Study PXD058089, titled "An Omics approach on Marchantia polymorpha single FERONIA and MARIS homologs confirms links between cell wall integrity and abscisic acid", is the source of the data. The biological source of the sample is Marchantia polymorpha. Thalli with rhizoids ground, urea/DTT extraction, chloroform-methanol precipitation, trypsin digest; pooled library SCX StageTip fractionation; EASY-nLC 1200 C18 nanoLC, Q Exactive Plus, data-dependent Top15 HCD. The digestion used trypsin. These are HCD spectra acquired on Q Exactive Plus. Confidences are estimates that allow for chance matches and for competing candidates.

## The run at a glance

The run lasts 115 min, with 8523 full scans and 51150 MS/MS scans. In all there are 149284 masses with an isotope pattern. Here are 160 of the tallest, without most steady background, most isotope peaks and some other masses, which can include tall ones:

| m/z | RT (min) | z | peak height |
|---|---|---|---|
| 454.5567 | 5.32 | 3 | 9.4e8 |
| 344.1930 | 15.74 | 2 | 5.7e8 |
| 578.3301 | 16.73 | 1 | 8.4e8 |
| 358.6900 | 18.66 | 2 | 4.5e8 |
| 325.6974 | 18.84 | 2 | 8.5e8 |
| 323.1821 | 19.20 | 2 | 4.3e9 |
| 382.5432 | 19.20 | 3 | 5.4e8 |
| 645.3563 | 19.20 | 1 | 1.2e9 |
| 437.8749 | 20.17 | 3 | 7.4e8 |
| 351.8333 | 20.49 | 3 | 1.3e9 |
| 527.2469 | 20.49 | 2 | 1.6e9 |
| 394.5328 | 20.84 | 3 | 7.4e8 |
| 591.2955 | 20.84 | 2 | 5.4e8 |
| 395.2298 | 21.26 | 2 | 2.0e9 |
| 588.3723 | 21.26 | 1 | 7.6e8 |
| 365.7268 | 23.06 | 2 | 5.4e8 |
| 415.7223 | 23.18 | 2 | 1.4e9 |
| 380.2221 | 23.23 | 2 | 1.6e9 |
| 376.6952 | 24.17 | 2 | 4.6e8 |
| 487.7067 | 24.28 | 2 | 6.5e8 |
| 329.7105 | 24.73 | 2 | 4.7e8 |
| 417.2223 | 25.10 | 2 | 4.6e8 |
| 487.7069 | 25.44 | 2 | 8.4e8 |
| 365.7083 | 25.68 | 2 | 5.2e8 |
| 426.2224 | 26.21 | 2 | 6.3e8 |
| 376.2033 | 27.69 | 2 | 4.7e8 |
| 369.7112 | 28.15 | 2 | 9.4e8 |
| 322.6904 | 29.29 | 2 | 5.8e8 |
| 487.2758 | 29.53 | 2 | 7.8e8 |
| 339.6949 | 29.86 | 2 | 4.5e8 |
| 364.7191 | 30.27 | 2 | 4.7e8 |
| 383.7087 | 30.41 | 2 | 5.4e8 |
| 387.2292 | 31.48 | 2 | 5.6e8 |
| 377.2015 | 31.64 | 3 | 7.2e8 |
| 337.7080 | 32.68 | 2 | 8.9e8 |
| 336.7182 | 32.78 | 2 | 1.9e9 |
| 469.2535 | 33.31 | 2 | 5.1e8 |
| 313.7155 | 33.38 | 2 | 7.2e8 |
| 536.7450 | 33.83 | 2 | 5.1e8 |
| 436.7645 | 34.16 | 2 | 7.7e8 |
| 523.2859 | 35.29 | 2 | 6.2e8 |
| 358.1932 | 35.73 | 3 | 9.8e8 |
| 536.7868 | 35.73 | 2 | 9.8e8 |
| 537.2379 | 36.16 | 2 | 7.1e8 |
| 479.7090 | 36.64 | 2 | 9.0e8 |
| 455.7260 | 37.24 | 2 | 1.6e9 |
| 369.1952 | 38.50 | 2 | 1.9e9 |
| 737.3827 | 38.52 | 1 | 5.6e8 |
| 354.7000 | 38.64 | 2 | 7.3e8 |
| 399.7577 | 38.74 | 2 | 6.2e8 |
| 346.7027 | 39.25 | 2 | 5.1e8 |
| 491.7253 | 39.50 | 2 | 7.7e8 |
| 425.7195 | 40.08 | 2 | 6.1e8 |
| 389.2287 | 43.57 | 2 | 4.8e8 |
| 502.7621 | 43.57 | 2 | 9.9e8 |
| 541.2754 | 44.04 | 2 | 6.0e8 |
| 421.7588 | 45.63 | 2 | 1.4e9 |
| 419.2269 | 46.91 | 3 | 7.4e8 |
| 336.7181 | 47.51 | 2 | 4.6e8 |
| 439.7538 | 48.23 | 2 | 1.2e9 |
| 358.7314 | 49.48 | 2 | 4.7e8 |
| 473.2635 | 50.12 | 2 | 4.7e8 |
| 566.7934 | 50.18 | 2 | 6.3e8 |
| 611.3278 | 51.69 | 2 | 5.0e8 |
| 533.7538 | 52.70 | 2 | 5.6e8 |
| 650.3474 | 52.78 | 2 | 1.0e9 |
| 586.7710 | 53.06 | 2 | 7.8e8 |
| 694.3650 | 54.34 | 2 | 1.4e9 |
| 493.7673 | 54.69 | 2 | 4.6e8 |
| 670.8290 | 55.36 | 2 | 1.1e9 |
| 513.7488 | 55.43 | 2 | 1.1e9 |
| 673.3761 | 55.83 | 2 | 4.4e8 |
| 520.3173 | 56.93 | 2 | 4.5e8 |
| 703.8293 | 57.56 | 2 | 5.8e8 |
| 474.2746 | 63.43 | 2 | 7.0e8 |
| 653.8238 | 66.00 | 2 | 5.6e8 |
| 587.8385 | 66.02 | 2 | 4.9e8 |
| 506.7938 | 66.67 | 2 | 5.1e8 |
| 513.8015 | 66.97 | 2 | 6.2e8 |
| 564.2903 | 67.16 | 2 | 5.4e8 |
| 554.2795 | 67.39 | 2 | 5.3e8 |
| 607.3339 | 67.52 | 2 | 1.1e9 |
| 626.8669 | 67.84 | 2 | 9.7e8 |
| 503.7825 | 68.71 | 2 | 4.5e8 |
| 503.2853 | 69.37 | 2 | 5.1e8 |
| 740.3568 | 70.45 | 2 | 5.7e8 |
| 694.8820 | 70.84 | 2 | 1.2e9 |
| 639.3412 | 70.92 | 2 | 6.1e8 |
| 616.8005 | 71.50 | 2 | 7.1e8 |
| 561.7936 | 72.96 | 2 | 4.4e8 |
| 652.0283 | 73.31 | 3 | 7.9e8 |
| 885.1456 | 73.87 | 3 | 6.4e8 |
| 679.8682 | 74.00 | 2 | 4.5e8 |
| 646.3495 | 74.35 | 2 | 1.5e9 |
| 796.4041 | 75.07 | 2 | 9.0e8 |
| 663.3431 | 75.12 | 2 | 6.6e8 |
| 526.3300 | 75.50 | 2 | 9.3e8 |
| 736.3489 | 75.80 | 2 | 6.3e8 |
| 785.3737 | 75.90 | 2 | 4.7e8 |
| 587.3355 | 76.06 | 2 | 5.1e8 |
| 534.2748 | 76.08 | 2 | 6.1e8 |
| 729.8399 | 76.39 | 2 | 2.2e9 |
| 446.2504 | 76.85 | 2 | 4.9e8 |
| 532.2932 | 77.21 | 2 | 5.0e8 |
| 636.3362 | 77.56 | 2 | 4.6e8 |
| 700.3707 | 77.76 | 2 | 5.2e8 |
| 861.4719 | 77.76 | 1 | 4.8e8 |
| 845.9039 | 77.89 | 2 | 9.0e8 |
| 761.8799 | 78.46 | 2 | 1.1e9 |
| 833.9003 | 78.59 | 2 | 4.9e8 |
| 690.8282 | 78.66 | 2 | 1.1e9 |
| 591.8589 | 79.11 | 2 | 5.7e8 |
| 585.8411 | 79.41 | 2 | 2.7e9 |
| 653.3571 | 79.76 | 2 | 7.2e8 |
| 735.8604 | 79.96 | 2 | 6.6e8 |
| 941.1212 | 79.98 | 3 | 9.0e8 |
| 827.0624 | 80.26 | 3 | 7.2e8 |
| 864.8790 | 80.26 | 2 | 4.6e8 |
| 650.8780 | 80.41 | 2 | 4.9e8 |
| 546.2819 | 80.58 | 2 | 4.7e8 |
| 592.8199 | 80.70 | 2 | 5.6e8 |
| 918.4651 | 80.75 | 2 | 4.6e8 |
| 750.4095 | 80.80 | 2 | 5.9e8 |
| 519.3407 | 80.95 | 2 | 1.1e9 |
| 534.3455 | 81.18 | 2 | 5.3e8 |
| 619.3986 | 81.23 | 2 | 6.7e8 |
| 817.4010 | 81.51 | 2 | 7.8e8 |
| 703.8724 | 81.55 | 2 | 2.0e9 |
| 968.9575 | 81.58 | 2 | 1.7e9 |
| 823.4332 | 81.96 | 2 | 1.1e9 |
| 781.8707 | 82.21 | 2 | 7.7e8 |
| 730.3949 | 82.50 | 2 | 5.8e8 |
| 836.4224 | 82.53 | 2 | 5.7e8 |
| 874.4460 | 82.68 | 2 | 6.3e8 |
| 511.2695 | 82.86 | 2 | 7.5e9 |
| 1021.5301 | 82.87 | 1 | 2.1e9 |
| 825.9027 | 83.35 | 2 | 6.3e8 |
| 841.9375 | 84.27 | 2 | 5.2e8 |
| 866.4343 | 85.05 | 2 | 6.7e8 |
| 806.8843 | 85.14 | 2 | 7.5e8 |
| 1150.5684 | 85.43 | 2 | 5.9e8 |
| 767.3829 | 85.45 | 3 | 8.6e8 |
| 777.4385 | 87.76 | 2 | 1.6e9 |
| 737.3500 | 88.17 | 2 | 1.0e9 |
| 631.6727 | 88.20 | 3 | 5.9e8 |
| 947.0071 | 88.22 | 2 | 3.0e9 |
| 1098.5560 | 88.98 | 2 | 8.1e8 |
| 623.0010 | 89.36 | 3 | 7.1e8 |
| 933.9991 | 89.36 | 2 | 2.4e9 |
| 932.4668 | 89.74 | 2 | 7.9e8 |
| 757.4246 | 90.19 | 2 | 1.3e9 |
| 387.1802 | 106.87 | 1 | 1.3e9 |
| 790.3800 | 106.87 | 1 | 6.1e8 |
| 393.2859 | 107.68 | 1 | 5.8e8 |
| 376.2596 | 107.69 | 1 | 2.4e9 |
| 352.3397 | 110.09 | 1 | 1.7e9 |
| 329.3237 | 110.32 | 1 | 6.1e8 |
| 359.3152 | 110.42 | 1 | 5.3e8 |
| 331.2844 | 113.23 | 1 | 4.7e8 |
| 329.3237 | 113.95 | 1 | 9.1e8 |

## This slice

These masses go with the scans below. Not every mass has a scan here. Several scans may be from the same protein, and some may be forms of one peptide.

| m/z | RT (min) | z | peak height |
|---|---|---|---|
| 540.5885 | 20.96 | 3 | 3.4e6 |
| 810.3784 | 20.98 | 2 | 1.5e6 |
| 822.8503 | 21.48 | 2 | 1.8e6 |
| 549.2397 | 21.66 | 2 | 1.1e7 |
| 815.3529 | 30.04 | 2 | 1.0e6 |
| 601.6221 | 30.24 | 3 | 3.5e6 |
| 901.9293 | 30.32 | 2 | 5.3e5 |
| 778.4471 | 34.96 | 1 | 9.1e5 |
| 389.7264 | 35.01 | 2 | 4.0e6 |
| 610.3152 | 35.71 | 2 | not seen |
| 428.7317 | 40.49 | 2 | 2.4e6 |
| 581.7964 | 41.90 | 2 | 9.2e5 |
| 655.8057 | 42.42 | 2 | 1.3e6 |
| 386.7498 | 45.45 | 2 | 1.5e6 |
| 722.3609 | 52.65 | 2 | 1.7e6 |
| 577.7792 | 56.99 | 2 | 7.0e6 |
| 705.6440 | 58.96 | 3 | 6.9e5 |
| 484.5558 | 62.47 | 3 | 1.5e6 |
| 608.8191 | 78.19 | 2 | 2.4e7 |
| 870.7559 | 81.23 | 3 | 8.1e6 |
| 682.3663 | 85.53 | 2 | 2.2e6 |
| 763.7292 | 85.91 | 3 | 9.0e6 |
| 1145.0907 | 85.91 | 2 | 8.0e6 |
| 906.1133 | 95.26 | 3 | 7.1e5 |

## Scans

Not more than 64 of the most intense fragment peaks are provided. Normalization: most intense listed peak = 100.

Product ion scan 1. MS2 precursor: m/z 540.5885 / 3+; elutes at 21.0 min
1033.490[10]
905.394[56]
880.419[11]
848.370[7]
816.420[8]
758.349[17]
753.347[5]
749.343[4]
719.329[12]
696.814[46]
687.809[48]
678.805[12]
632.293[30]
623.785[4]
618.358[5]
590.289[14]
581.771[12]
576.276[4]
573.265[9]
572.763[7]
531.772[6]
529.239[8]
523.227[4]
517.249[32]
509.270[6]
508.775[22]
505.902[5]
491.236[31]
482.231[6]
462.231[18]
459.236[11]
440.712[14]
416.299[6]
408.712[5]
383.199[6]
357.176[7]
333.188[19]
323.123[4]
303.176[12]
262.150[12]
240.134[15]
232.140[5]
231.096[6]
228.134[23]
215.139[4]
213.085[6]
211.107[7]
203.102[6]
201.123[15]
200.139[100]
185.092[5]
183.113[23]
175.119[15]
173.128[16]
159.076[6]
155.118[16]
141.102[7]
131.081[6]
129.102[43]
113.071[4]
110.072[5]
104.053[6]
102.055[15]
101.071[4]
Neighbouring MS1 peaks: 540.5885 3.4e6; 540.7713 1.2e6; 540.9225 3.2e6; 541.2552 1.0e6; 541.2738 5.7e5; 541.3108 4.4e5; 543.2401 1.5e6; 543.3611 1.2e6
Possible sequences:
- NLETEKGEEQEASR | near certain
What each peak is:
- a(2), 200.139
- y(8), 905.394
- y(12)-H2O++, 687.809
- y(12)++, 696.814
- y(9)++, 517.249
- y(11)++, 632.293
- b(2), 228.134
- y(3), 333.188
- y(4), 462.231
- y(1), 175.119
- imm E, 102.055
- y(5), 590.289
- y(2), 262.150
- y(6), 719.329
- y(10)++, 581.771
- y(9), 1033.490
- y(5)-NH3, 573.265
- y(7), 848.370
- b(3), 357.176
- y(10)-H2O++, 572.763
- b(2)-NH3, 211.107
- int ET-H2O, 213.085
- int AS-CO, 131.081
- int ET-CO, 203.102
- int ET, 231.096
- int AS, 159.076
- imm Q, 101.071
- y(11)-NH3++, 623.785

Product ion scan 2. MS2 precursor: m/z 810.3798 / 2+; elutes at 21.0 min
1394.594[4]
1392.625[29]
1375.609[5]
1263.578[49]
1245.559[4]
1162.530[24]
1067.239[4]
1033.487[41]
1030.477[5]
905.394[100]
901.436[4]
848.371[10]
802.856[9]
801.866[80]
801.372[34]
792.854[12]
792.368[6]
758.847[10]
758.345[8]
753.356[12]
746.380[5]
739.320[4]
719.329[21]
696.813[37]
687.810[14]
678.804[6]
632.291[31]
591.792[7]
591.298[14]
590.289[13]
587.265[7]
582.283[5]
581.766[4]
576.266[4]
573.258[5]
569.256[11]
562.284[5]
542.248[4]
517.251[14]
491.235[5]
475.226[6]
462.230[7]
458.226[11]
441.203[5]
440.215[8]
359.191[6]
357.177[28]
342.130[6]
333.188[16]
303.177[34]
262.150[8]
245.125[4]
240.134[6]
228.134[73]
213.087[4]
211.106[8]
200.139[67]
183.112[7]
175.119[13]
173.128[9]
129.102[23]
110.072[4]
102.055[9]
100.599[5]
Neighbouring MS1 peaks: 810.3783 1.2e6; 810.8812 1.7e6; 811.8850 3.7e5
The same neutral mass as scan 1, at another charge and at about the same time. Recurring here: scan 1's y(6), y(7), y(8), y(9), y(9)++, y(10)++, y(11)++ and y(12)++.
Possible sequences:
- NLETEKGEEQEASR | near certain
What each peak is:
- y(8), 905.394
- parent-NH3++, 801.866
- b(2), 228.134
- a(2), 200.139
- y(11), 1263.578
- y(9), 1033.487
- y(12)++, 696.813
- parent-H2O++, 801.372
- y(11)++, 632.291
- y(12), 1392.625
- b(3), 357.177
- y(10), 1162.530
- y(6), 719.329
- y(3), 333.188
- y(12)-H2O++, 687.810
- y(9)++, 517.251
- y(5), 590.289
- y(1), 175.119
- y(13)++, 753.356
- b(5)-H2O, 569.256
- b(4), 458.226
- y(7), 848.371
- imm E, 102.055
- b(4)-H2O, 440.215
- b(2)-NH3, 211.106
- y(2), 262.150
- b(5), 587.265
- y(4), 462.230
- int TEK, 359.191
- b(9), 1030.477
- b(4)-NH3, 441.203
- y(5)-NH3, 573.258
- y(12)-NH3, 1375.609
- y(11)-H2O, 1245.559
- y(10)++, 581.766
- y(2)-NH3, 245.125

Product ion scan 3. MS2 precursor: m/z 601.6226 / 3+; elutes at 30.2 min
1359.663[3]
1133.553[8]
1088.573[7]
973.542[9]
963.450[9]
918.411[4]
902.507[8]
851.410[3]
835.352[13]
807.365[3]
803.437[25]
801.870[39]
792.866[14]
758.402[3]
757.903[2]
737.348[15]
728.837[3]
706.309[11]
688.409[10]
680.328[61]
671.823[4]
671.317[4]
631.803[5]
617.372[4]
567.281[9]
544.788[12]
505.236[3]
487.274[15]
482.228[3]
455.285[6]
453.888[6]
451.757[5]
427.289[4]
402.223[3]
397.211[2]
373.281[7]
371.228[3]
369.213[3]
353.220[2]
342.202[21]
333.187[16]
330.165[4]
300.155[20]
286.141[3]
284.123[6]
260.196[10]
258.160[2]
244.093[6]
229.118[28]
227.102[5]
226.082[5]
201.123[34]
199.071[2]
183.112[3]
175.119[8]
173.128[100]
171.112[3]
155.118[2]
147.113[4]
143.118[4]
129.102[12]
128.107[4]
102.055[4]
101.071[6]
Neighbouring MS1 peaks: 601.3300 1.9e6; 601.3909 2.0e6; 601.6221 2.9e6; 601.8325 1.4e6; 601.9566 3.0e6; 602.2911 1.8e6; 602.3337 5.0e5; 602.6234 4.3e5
Possible sequences:
- TVENPEGLKESNGDGTR | near certain
What each peak is:
- a(2), 173.128
- y(13)++, 680.328
- y(15)++, 801.870
- b(2), 201.123
- y(3), 333.187
- y(14)++, 737.348
- y(15)-H2O++, 792.866
- y(8), 835.352
- y(7), 706.309
- y(9), 963.450
- y(11)++, 567.281
- y(1), 175.119
- y(11), 1133.553
- int EN, 244.093
- int PEG, 284.123
- y(12)++, 631.803
- int EN-H2O, 226.082
- int PE, 227.102
- int GL-CO, 143.118
- y(13)-H2O++ M+1, 671.823
- b(3), 330.165
- imm E, 102.055
- y(13)-H2O++, 671.317
- y(5), 505.236
- int LKE, 371.228
- y(14)-NH3++, 728.837
- y(9)++, 482.228
- y(16)++, 851.410
- b(2)-H2O, 183.112
- int GL, 171.112
- int LKE-H2O, 353.220
Looks chimeric with: IDAVDANTVKR (2+), giving b(2) 229.118, b(3) 300.155, y(5) 617.372, y(6) 688.409, y(7) 803.437, y(8) 902.507, y(9) 973.542, y(10) 1088.573

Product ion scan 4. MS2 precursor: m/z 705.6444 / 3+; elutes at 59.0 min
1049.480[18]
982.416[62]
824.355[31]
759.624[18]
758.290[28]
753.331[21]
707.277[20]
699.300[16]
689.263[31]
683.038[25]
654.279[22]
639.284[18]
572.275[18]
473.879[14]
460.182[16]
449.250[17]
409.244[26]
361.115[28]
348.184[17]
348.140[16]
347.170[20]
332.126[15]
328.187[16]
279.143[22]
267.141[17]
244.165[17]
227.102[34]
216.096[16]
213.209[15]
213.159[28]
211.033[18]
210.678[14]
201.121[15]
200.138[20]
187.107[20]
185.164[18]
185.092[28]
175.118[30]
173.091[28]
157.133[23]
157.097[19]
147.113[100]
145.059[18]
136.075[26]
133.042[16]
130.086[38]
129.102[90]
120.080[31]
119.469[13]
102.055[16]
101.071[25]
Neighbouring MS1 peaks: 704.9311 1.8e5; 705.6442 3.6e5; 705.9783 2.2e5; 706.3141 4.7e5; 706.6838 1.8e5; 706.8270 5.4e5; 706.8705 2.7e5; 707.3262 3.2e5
Possible sequences: not identified

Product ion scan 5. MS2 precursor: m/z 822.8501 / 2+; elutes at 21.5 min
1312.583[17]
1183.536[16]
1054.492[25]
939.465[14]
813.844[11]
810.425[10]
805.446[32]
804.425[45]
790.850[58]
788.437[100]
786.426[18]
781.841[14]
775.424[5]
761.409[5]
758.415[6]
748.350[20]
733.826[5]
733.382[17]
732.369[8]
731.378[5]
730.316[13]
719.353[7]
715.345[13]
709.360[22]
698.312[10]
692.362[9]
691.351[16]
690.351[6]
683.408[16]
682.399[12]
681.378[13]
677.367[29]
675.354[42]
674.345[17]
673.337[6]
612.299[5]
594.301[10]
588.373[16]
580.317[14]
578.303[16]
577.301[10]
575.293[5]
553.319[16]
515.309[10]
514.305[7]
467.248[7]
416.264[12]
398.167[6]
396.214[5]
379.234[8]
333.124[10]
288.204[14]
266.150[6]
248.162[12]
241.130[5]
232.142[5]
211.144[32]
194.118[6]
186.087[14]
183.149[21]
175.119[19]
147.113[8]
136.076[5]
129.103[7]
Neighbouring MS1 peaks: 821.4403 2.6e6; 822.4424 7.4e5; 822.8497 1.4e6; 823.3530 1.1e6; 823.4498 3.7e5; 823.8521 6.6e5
Possible sequences:
- GGAM[+15.9949]EEDEEQHQLR | near certain
What each peak is:
- parent-CH4SO++, 790.850
- y(8), 1054.492
- y(1), 175.119
- y(10), 1312.583
- y(9), 1183.536
- y(4), 553.319
- y(7), 939.465
- b(3), 186.087
- y(2), 288.204
- y(5), 681.378
- y(11)++, 730.316
- y(3), 416.264
- parent-H2O++, 813.844
- y(6), 810.425
- y(11)-CH4SO++, 698.312
- b(4), 333.124
- b(5)-CH4SO, 398.167

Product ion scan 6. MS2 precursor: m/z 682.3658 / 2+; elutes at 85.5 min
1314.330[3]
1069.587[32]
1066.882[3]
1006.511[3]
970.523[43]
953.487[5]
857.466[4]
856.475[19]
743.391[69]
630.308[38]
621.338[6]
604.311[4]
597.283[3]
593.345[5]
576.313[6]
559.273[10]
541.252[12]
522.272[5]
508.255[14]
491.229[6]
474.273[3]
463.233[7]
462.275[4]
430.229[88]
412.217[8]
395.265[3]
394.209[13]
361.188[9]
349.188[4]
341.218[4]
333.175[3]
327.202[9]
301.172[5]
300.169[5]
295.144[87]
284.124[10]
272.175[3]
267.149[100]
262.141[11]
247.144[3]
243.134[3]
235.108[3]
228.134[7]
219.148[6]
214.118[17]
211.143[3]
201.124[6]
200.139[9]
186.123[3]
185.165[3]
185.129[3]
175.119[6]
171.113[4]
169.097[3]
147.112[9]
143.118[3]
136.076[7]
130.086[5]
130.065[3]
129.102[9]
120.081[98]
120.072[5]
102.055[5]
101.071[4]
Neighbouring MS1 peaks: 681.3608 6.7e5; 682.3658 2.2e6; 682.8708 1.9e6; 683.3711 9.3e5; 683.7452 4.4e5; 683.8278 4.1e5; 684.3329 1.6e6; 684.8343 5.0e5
Possible sequences:
- FFVNILAEPADK | near certain
What each peak is:
- a(2), 267.149
- imm F, 120.081
- y(4), 430.229
- b(2), 295.144
- y(7), 743.391
- y(9), 970.523
- y(6), 630.308
- y(10), 1069.587
- y(8), 856.475
- int VN, 214.118
- b(4), 508.255
- b(3), 394.209
- y(2), 262.141
- y(5), 559.273
- int PAD, 284.124
- int VNI, 327.202
- int FVN, 361.188
- y(1)-H2O, 129.102
- y(1), 147.112
- int NI-CO, 200.139
- y(4)-H2O, 412.217
- int NI, 228.134
- b(4)-NH3, 491.229
- b(5), 621.338
- int FV-CO, 219.148
- y(1)-NH3, 130.086
- a(5), 593.345
- imm E, 102.055
- y(9)-NH3, 953.487
- int NIL, 341.218
- b(5)-NH3, 604.311
- int PA, 169.097
- y(3), 333.175
- int FV, 247.144
- int FVNI, 474.273
- int LA, 185.129
- int VN-CO, 186.123

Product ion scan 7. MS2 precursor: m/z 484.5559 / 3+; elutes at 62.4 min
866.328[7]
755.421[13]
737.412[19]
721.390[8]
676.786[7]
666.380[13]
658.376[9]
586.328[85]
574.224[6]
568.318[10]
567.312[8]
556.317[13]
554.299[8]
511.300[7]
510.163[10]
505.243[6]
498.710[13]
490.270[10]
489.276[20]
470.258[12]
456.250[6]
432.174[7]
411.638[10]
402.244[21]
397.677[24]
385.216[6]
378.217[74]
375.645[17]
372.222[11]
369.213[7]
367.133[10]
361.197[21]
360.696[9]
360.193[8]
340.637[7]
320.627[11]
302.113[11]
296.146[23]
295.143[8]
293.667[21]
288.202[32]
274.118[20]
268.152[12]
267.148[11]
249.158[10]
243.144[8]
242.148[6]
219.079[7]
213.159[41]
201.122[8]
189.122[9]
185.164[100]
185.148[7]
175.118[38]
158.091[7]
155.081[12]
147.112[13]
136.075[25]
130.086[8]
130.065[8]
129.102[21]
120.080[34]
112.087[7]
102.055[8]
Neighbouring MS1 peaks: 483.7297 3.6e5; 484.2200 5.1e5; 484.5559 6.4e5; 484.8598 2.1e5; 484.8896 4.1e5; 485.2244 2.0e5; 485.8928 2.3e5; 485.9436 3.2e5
Possible sequences: no confident match

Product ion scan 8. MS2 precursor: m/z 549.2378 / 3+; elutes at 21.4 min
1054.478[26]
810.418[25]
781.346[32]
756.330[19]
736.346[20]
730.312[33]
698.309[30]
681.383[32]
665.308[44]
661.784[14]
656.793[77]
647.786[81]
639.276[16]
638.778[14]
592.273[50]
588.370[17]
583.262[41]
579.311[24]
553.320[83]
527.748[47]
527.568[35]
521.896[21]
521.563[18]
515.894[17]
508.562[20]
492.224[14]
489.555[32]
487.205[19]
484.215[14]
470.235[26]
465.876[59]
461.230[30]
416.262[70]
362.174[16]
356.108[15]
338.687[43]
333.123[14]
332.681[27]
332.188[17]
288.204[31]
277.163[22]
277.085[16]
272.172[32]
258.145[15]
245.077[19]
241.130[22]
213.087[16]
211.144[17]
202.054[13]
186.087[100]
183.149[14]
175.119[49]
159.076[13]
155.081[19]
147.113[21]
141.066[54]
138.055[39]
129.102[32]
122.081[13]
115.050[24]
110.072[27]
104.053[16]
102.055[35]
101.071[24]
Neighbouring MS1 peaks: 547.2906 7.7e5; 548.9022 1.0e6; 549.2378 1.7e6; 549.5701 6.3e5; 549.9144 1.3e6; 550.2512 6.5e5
Possible sequences:
- GGAM[+15.9949]EEDEEQHQLR with an M+1 precursor | near certain
What each peak is:
- b(3), 186.087
- y(4), 553.320
- y(10)-H2O++, 647.786
- y(10)++, 656.793
- y(3), 416.262
- y(9)++, 592.273
- y(1), 175.119
- y(8)++, 527.748
- y(9)-H2O++, 583.262
- parent-CH4SO+++, 527.568
- imm E, 102.055
- y(11)++, 730.312
- y(5), 681.383
- y(2), 288.204
- y(7)-H2O++, 461.230
- y(11)-CH4SO++, 698.309
- y(5)-NH3++, 332.681
- imm H, 110.072
- y(7)++, 470.235
- y(6), 810.418
- b(2), 115.050
- imm Q, 101.071
- y(4)++, 277.163
- y(11)+++, 487.205
- int ED, 245.077
- imm M, 104.053
- int M[+15.9949]E, 277.085
- b(4), 333.123

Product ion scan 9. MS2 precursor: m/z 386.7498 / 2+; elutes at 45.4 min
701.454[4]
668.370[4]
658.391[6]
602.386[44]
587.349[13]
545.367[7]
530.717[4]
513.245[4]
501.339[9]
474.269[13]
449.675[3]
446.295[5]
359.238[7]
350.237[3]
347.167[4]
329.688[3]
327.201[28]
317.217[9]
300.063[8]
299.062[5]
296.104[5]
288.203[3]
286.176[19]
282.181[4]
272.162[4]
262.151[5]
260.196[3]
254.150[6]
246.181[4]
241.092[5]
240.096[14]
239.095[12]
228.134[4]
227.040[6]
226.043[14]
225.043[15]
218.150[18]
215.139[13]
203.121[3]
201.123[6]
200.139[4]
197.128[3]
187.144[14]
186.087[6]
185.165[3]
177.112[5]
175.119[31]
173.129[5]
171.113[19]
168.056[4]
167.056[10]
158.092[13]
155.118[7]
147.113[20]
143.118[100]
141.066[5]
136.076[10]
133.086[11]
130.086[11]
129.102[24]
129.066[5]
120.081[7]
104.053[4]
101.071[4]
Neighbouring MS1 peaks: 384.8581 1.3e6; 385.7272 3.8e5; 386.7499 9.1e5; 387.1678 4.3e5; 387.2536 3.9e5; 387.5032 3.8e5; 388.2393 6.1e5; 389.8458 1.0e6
Possible sequences:
- AGVVSLVK | near certain
What each peak is:
- b(4), 327.201
- y(1)-H2O, 129.102
- y(1), 147.113
- y(4)-NH3++, 215.139
- y(1)-NH3, 130.086
- y(5), 545.367
- y(4), 446.295
- b(2), 129.066
- y(2), 246.181
- b(3), 228.134
- a(2), 101.071
- y(7), 701.454
- a(3), 200.139
Looks chimeric with: NALDALR (2+), giving y(1) 175.119, b(2) 186.087, y(2) 288.203, y(3) 359.238, y(4) 474.269, y(5) 587.349, y(6) 658.391

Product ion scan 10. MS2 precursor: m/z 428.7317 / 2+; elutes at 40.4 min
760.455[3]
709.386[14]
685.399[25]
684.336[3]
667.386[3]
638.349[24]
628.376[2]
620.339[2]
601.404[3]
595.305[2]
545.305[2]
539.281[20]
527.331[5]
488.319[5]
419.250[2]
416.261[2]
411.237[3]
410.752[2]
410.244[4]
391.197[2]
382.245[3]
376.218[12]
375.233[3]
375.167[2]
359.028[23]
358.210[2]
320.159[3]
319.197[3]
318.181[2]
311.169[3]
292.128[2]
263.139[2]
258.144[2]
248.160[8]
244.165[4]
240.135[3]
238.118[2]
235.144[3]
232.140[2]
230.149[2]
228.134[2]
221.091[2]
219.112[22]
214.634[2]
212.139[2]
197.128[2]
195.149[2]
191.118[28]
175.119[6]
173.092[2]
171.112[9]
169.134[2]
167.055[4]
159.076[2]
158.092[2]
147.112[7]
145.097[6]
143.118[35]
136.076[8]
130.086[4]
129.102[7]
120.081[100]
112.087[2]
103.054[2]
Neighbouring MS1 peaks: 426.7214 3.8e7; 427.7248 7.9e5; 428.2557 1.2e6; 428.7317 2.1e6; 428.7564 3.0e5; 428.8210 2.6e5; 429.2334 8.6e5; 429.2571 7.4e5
Possible sequences:
- FAVYGATK | near certain
What each peak is:
- imm F, 120.081
- int AV-CO, 143.118
- a(2), 191.118
- y(6), 638.349
- b(2), 219.112
- y(5), 539.281
- y(7), 709.386
- y(4), 376.218
- int AV, 171.112
- y(2), 248.160
- imm Y, 136.076
- y(1), 147.112
- y(1)-H2O, 129.102
- int AT-CO, 145.097
- y(1)-NH3, 130.086
- int VY-CO, 235.144
- int VYG, 320.159
- y(3), 319.197
- int AT, 173.092
- y(2)-H2O, 230.149
- int YG, 221.091
- y(6)-H2O, 620.339
- int AVYG, 391.197
- int YGA, 292.128
- b(3), 318.181
- int VY, 263.139
- y(4)-H2O, 358.210

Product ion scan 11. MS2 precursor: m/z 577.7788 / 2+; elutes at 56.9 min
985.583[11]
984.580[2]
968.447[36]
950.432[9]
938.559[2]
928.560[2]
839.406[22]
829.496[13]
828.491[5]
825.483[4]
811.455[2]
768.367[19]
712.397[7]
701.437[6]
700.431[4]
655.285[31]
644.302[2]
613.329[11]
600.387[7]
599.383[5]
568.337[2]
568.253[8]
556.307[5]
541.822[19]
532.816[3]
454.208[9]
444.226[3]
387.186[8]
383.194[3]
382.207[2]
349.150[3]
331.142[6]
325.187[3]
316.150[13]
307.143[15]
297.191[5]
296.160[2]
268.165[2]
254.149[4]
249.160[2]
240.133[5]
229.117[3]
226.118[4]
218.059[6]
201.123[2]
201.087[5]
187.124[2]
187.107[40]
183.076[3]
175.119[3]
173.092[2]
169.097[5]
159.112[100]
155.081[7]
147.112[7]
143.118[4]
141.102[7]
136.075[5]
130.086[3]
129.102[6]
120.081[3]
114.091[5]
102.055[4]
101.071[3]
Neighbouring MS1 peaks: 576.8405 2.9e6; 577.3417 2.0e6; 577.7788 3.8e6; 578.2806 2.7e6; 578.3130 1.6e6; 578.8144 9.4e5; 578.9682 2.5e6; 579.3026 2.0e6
Possible sequences:
- SVEALSNFC[+57.0215]K | near certain
What each peak is:
- a(2), 159.112
- b(2), 187.107
- y(8), 968.447
- y(5), 655.285
- y(7), 839.406
- y(6), 768.367
- y(2), 307.143
- b(3), 316.150
- y(3), 454.208
- y(8)-H2O, 950.432
- y(4), 568.253
- b(4), 387.186
- y(1), 147.112
- y(1)-H2O, 129.102
- b(2)-H2O, 169.097
- int EA, 201.087
- imm E, 102.055
- int SNF, 349.150
- y(1)-NH3, 130.086
- imm F, 120.081
- int EA-H2O, 183.076
- int VE, 229.117
- int LS, 201.123
- int EA-CO, 173.092
Looks chimeric with: GC[+57.0215]LLVGPPGTGK (2+), giving b(2) 218.059, b(3) 331.142, b(4) 444.226, y(6) 556.307, y(7) 613.329, y(8) 712.397, y(9) 825.483, y(10) 938.559

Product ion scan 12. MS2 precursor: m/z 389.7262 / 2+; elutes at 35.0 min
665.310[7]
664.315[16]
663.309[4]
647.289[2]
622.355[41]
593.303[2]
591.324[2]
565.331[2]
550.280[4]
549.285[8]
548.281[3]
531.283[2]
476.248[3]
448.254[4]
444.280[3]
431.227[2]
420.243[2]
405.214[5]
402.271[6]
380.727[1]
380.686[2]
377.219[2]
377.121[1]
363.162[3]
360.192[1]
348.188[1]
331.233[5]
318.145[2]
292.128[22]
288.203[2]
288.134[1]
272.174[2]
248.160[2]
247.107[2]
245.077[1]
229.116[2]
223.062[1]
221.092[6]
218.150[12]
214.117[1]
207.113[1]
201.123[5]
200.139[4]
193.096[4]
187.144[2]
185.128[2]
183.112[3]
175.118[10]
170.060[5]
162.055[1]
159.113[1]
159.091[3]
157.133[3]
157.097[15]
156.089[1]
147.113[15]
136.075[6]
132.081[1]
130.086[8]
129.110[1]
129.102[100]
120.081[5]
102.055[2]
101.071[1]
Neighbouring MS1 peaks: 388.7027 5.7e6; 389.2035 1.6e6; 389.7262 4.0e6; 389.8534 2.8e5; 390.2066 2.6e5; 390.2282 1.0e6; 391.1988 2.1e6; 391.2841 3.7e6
Possible sequences:
- GVGYALAK | near certain
What each peak is:
- a(2), 129.102
- y(6), 622.355
- int GYA, 292.128
- b(2), 157.097
- y(1), 147.113
- y(2), 218.150
- y(1)-NH3, 130.086
- int GY, 221.092
- y(4), 402.271
- imm Y, 136.075
- y(3), 331.233
- y(2)-NH3, 201.123
- int GYAL, 405.214
- int GY-CO, 193.096
- y(2)-H2O, 200.139
- int AL-CO, 157.133
- y(5), 565.331
- int AL, 185.128
- b(3), 214.117

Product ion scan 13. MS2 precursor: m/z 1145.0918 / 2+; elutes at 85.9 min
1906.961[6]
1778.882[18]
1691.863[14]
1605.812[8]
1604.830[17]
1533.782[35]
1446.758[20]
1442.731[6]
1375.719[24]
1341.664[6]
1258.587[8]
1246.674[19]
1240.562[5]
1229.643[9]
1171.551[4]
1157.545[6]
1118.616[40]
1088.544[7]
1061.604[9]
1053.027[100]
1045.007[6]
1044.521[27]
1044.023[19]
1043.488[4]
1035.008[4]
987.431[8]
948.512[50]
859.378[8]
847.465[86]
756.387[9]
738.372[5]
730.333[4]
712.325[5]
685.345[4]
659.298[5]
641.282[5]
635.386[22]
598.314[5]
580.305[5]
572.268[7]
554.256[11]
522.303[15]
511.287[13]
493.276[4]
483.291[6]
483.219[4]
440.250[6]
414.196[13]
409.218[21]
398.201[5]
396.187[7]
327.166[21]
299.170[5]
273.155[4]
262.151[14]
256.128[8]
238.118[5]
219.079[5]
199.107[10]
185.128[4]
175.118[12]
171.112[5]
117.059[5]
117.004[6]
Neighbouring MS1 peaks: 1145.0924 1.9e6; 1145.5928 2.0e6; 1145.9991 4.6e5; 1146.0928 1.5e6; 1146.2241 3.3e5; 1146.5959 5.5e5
Possible sequences:
- LAPTGASSASAEQGLTPDLLFSR | near certain
What each peak is:
- y(21)++, 1053.027
- y(7), 847.465
- y(8), 948.512
- y(10), 1118.616
- y(14), 1533.782
- y(21)-NH3++, 1044.521
- y(12), 1375.719
- y(5), 635.386
- int APTG, 327.166
- y(3), 409.218
- y(13), 1446.758
- y(11), 1246.674
- y(21)-H2O++, 1044.023
- y(17), 1778.882
- y(15), 1604.830
- y(4), 522.303
- y(2), 262.151
- y(16), 1691.863
- int PTGAS, 414.196
- b(6), 511.287
- y(1), 175.118
- int PT, 199.107
- y(11)-NH3, 1229.643
- y(9), 1061.604
- b(9), 756.387
- int PTG, 256.128
- y(22)++, 1088.544
- y(19), 1906.961
- b(5), 440.250
- a(6), 483.291
- b(15), 1341.664
- int PTG-H2O, 238.118
- b(7), 598.314
- b(9)-H2O, 738.372
- int GL, 171.112
- int QGL, 299.170
- b(7)-H2O, 580.305
- b(13), 1171.551
- b(12), 1043.488
- b(6)-H2O, 493.276
- b(8), 685.345
- b(2), 185.128

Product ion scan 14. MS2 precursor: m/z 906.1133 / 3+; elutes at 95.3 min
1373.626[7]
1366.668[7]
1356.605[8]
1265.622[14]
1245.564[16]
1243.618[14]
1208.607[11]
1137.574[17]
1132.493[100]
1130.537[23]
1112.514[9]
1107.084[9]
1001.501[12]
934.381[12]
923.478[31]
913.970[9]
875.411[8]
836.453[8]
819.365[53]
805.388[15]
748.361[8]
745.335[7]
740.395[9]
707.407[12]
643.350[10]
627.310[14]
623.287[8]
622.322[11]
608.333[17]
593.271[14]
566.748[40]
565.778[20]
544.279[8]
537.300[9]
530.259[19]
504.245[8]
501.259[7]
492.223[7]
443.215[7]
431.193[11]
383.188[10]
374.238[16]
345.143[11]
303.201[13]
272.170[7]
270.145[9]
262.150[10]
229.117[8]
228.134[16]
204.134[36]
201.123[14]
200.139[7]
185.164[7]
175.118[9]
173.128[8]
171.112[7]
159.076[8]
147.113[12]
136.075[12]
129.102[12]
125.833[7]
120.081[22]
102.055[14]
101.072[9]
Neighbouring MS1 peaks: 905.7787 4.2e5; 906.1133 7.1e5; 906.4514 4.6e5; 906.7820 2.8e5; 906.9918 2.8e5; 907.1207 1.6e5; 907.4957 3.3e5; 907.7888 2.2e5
Possible sequences:
- QVFEPFGPVELVQLPTDPETGQC[+57.0215]K with an M+1 precursor | very likely
What each peak is:
- y(10), 1132.493
- y(7), 819.365
- y(10)++, 566.748
- b(10), 1130.537
- imm F, 120.081
- b(2), 228.134
- y(11), 1245.564
- b(7), 805.388
- int PFGPVE, 627.310
- imm E, 102.055
- int VE-CO, 201.123
- b(11), 1243.618
- y(5), 593.271
- b(9), 1001.501
- y(8), 934.381
- y(1), 147.113
- y(1)-H2O, 129.102
- int EPFG, 431.193
- int GPVE, 383.188
- a(1), 101.072
- b(4), 504.245
- y(12)-NH3, 1356.605
- y(11)++, 623.287
- b(6), 748.361
- int VE, 229.117
- int TG, 159.076
- y(12), 1373.626
- y(4), 492.223
- a(2), 200.139

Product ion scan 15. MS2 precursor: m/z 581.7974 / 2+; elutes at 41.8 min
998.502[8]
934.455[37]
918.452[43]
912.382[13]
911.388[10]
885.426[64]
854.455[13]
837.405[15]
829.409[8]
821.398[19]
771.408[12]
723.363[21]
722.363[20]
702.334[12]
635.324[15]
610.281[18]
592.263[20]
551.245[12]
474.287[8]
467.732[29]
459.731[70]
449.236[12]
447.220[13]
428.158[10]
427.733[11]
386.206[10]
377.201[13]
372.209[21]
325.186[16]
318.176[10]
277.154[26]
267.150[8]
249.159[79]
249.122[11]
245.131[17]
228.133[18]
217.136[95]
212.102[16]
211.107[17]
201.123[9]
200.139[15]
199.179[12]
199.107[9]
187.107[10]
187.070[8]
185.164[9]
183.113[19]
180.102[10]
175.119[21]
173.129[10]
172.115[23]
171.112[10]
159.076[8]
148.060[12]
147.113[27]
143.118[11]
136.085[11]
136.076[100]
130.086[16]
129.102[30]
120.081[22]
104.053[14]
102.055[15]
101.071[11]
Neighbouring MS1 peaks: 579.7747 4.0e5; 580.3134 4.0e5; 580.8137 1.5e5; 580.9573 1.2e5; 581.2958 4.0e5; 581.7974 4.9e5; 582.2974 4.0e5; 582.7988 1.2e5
Possible sequences:
- LNPNLYENGK with an M+1 precursor | very likely
What each peak is:
- imm Y, 136.076
- y(8), 934.455
- y(1)-H2O, 129.102
- y(8)++, 467.732
- y(1), 147.113
- y(6), 723.363
- y(5)-H2O, 592.263
- y(5), 610.281
- b(2), 228.133
- b(2)-NH3, 211.107
- y(1)-NH3, 130.086
- b(3), 325.186
- y(7), 837.405
- imm E, 102.055
- a(2), 200.139
- y(4), 447.220
- y(3), 318.176
- y(2)-NH3, 187.107

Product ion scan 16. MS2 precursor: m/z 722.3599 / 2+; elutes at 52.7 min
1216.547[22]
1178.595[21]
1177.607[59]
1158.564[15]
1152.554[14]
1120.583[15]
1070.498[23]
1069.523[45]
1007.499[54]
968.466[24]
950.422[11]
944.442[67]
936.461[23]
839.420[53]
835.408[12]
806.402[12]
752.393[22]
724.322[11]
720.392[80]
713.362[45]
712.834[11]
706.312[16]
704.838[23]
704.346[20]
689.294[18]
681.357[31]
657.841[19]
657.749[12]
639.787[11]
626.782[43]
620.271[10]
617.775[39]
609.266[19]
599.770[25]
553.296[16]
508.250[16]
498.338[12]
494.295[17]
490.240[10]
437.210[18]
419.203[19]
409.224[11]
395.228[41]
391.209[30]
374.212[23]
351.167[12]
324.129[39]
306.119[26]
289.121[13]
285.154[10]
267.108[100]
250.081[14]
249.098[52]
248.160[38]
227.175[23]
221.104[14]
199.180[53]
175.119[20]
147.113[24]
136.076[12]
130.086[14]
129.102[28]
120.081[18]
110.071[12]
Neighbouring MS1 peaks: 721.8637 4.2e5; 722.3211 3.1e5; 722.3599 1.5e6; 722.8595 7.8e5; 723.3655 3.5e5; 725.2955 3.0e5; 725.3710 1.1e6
Possible sequences:
- EHGIATDPEVFTK | near certain
What each peak is:
- b(2), 267.108
- y(6), 720.392
- y(11), 1177.607
- y(9), 1007.499
- b(2)-H2O, 249.098
- parent-H2O++, 713.362
- y(3), 395.228
- b(3), 324.129
- y(2), 248.160
- y(1)-H2O, 129.102
- b(3)-H2O, 306.119
- y(1), 147.113
- y(8), 936.461
- b(4)-H2O, 419.203
- y(12)++, 657.841
- b(4), 437.210
- imm F, 120.081
- y(4), 494.295
- b(7)-H2O, 706.312
- b(5), 508.250
- y(10), 1120.583
- y(1)-NH3, 130.086
- imm H, 110.071
- y(7), 835.408
- b(9), 950.422
- b(7), 724.322
- b(5)-H2O, 490.240

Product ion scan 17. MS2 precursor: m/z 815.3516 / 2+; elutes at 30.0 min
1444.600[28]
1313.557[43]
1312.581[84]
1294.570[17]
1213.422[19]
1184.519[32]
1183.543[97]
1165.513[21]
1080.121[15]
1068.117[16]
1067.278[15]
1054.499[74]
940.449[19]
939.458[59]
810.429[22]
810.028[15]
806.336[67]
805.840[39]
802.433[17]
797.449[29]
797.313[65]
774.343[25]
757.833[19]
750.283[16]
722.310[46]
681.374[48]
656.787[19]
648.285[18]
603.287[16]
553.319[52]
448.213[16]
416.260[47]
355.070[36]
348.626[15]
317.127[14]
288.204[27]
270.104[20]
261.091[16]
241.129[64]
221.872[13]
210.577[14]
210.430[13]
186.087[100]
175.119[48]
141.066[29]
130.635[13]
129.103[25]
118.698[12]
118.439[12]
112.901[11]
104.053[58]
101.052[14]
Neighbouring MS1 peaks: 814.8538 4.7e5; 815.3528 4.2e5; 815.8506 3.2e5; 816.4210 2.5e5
Possible sequences:
- GGAMEEDEEQHQLR with an M+1 precursor | near certain
What each peak is:
- b(3), 186.087
- y(9), 1183.543
- y(10), 1312.581
- y(8), 1054.499
- parent-NH3++, 806.336
- y(7), 939.458
- imm M, 104.053
- y(4), 553.319
- y(1), 175.119
- y(5), 681.374
- y(3), 416.260
- y(11)++, 722.310
- parent-H2O++, 805.840
- y(2), 288.204
- y(6), 810.429
- y(9)-H2O, 1165.513
- y(10)++, 656.787
- b(11), 1213.422
- y(12)++, 757.833
- y(10)-NH3++, 648.285
- y(10)-H2O, 1294.570
- int ME, 261.091
- b(4), 317.127

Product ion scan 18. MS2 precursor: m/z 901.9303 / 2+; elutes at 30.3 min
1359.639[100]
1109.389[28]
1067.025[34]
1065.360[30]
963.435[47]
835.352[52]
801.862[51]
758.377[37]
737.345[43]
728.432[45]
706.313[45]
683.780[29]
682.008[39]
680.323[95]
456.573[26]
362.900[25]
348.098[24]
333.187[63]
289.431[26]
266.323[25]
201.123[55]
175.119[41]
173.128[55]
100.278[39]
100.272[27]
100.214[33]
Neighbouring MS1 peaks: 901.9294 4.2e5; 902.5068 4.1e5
Same neutral mass as scan 3, at another charge and at about the same time. Shared peaks include that scan's y(1), y(3), y(7), y(8), y(9), y(13)++, y(14)++ and y(15)++.
Possible sequences:
- TVENPEGLKESNGDGTR | near certain
What each peak is:
- y(13), 1359.639
- y(13)++, 680.323
- y(3), 333.187
- b(2), 201.123
- a(2), 173.128
- y(8), 835.352
- y(15)++, 801.862
- y(9), 963.435
- y(7), 706.313
- y(14)++, 737.345
- y(1), 175.119

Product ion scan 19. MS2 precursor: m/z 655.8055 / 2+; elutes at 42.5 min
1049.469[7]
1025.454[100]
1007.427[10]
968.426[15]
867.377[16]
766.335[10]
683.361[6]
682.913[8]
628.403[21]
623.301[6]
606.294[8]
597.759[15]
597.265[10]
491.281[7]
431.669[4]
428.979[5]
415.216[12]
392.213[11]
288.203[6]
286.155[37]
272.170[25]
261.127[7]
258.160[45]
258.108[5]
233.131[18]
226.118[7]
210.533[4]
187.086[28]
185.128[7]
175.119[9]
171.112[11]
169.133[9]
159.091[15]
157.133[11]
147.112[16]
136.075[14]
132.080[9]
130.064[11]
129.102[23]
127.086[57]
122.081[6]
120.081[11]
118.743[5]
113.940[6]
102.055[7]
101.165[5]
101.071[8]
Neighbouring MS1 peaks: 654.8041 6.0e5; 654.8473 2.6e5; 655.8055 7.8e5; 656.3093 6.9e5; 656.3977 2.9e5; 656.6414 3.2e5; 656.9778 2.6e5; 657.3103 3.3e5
Possible sequences:
- VWGTTC[+57.0215]DVSSAK | near certain
What each peak is:
- y(10), 1025.454
- a(2), 258.160
- b(2), 286.155
- y(1)-H2O, 129.102
- y(1), 147.112
- y(8), 867.377
- imm W, 159.091
- y(9), 968.426
- y(11)-NH3++, 597.759
- y(4), 392.213
- y(11)-H2O++, 597.265
- y(7), 766.335
- y(5), 491.281

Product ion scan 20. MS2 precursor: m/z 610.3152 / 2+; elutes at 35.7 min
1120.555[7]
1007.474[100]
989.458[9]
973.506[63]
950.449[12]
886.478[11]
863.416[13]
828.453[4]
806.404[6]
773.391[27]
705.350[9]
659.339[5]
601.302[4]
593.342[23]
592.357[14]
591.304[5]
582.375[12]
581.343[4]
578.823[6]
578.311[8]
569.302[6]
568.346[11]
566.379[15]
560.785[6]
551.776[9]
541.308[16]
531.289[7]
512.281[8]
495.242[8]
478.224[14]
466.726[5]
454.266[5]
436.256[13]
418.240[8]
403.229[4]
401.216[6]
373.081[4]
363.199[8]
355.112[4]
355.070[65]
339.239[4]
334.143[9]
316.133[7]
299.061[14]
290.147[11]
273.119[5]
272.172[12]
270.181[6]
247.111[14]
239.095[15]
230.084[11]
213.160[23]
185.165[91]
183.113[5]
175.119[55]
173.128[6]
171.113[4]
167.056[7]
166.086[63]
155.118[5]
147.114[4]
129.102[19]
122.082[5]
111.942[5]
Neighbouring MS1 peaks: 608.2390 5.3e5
Possible sequences:
- VIGSGTNLDTSR | near certain
What each peak is:
- y(10), 1007.474
- a(2), 185.165
- y(1), 175.119
- b(2), 213.160
- y(4), 478.224
- y(8), 863.416
- y(9), 950.449
- y(10)-H2O, 989.458
- y(11)-H2O++, 551.776
- y(6), 705.350
- y(3), 363.199
- y(10)-H2O++, 495.242
- y(11), 1120.555
- b(3), 270.181
- y(7), 806.404
- y(11)++, 560.785
- int GTN, 273.119
- y(9)-H2O++, 466.726
- y(5), 591.304
- int IG, 171.113
- parent-H2O++, 601.302

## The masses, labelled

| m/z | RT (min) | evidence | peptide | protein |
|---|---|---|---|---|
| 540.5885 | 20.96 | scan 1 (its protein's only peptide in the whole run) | NLETEKGEEQEASR | J domain-containing protein (A0A176VLR4) (rests on one peptide) |
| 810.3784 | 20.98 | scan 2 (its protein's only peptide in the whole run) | NLETEKGEEQEASR | J domain-containing protein (A0A176VLR4) (rests on one peptide) |
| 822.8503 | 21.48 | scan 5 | GGAM[+15.9949]EEDEEQHQLR | L-lactate dehydrogenase (A0A176VUI1) |
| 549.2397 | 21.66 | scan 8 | GGAM[+15.9949]EEDEEQHQLR with an M+1 precursor | L-lactate dehydrogenase (A0A176VUI1) |
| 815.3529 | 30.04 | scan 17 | GGAMEEDEEQHQLR with an M+1 precursor | L-lactate dehydrogenase (A0A176VUI1) |
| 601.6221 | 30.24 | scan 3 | TVENPEGLKESNGDGTR | RRM domain-containing protein (A0A176WBZ5) |
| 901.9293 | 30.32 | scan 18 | TVENPEGLKESNGDGTR | RRM domain-containing protein (A0A176WBZ5) |
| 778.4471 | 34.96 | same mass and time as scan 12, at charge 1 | GVGYALAK | chlorophyll(ide) b reductase (A0AAF6BAA3) |
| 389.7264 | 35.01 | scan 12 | GVGYALAK | chlorophyll(ide) b reductase (A0AAF6BAA3) |
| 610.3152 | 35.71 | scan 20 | VIGSGTNLDTSR | L-lactate dehydrogenase (A0A176VUI1) |
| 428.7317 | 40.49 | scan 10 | FAVYGATK | chlorophyll(ide) b reductase (A0AAF6BAA3) |
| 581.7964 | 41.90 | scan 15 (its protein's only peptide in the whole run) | LNPNLYENGK with an M+1 precursor | E2 ubiquitin-conjugating enzyme (A0AAF6BXV5) (rests on one peptide) |
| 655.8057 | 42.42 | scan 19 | VWGTTC[+57.0215]DVSSAK | chlorophyll(ide) b reductase (A0AAF6BAA3) |
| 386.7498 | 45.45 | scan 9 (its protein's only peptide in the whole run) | AGVVSLVK | Phospholipid-transporting ATPase (A0A176VNV0) (rests on one peptide) |
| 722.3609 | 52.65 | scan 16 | EHGIATDPEVFTK | L-lactate dehydrogenase (A0A176VUI1) |
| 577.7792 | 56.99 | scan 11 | SVEALSNFC[+57.0215]K | chlorophyll(ide) b reductase (A0AAF6BAA3) |
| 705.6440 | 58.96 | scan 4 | unknown | - |
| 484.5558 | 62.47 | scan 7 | unknown | - |
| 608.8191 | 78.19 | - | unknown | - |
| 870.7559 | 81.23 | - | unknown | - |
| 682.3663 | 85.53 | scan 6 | FFVNILAEPADK | chlorophyll(ide) b reductase (A0AAF6BAA3) |
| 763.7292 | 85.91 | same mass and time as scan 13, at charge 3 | LAPTGASSASAEQGLTPDLLFSR | L-lactate dehydrogenase (A0A176VUI1) |
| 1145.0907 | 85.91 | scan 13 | LAPTGASSASAEQGLTPDLLFSR | L-lactate dehydrogenase (A0A176VUI1) |
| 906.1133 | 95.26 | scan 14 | QVFEPFGPVELVQLPTDPETGQC[+57.0215]K with an M+1 precursor | RRM domain-containing protein (A0A176WBZ5) |

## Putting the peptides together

- Scans 3, 14 and 18: 2 peptides of RRM domain-containing protein (AXG93_2121s1280, A0A176WBZ5). These scans cover residues 12-28 and 388-411 of its 680 residues.
- Scans 5, 8, 13, 16, 17 and 20: 4 peptides of L-lactate dehydrogenase (AXG93_4284s1060, A0A176VUI1). These scans cover residues 54-67, 82-104, 257-268 and 316-328 of its 431 residues.
- Scans 6, 10, 11, 12 and 19: 5 peptides of chlorophyll(ide) b reductase (Mp_4g15720, A0AAF6BAA3). These scans cover residues 106-113, 148-169, 247-254 and 302-313 of its 365 residues.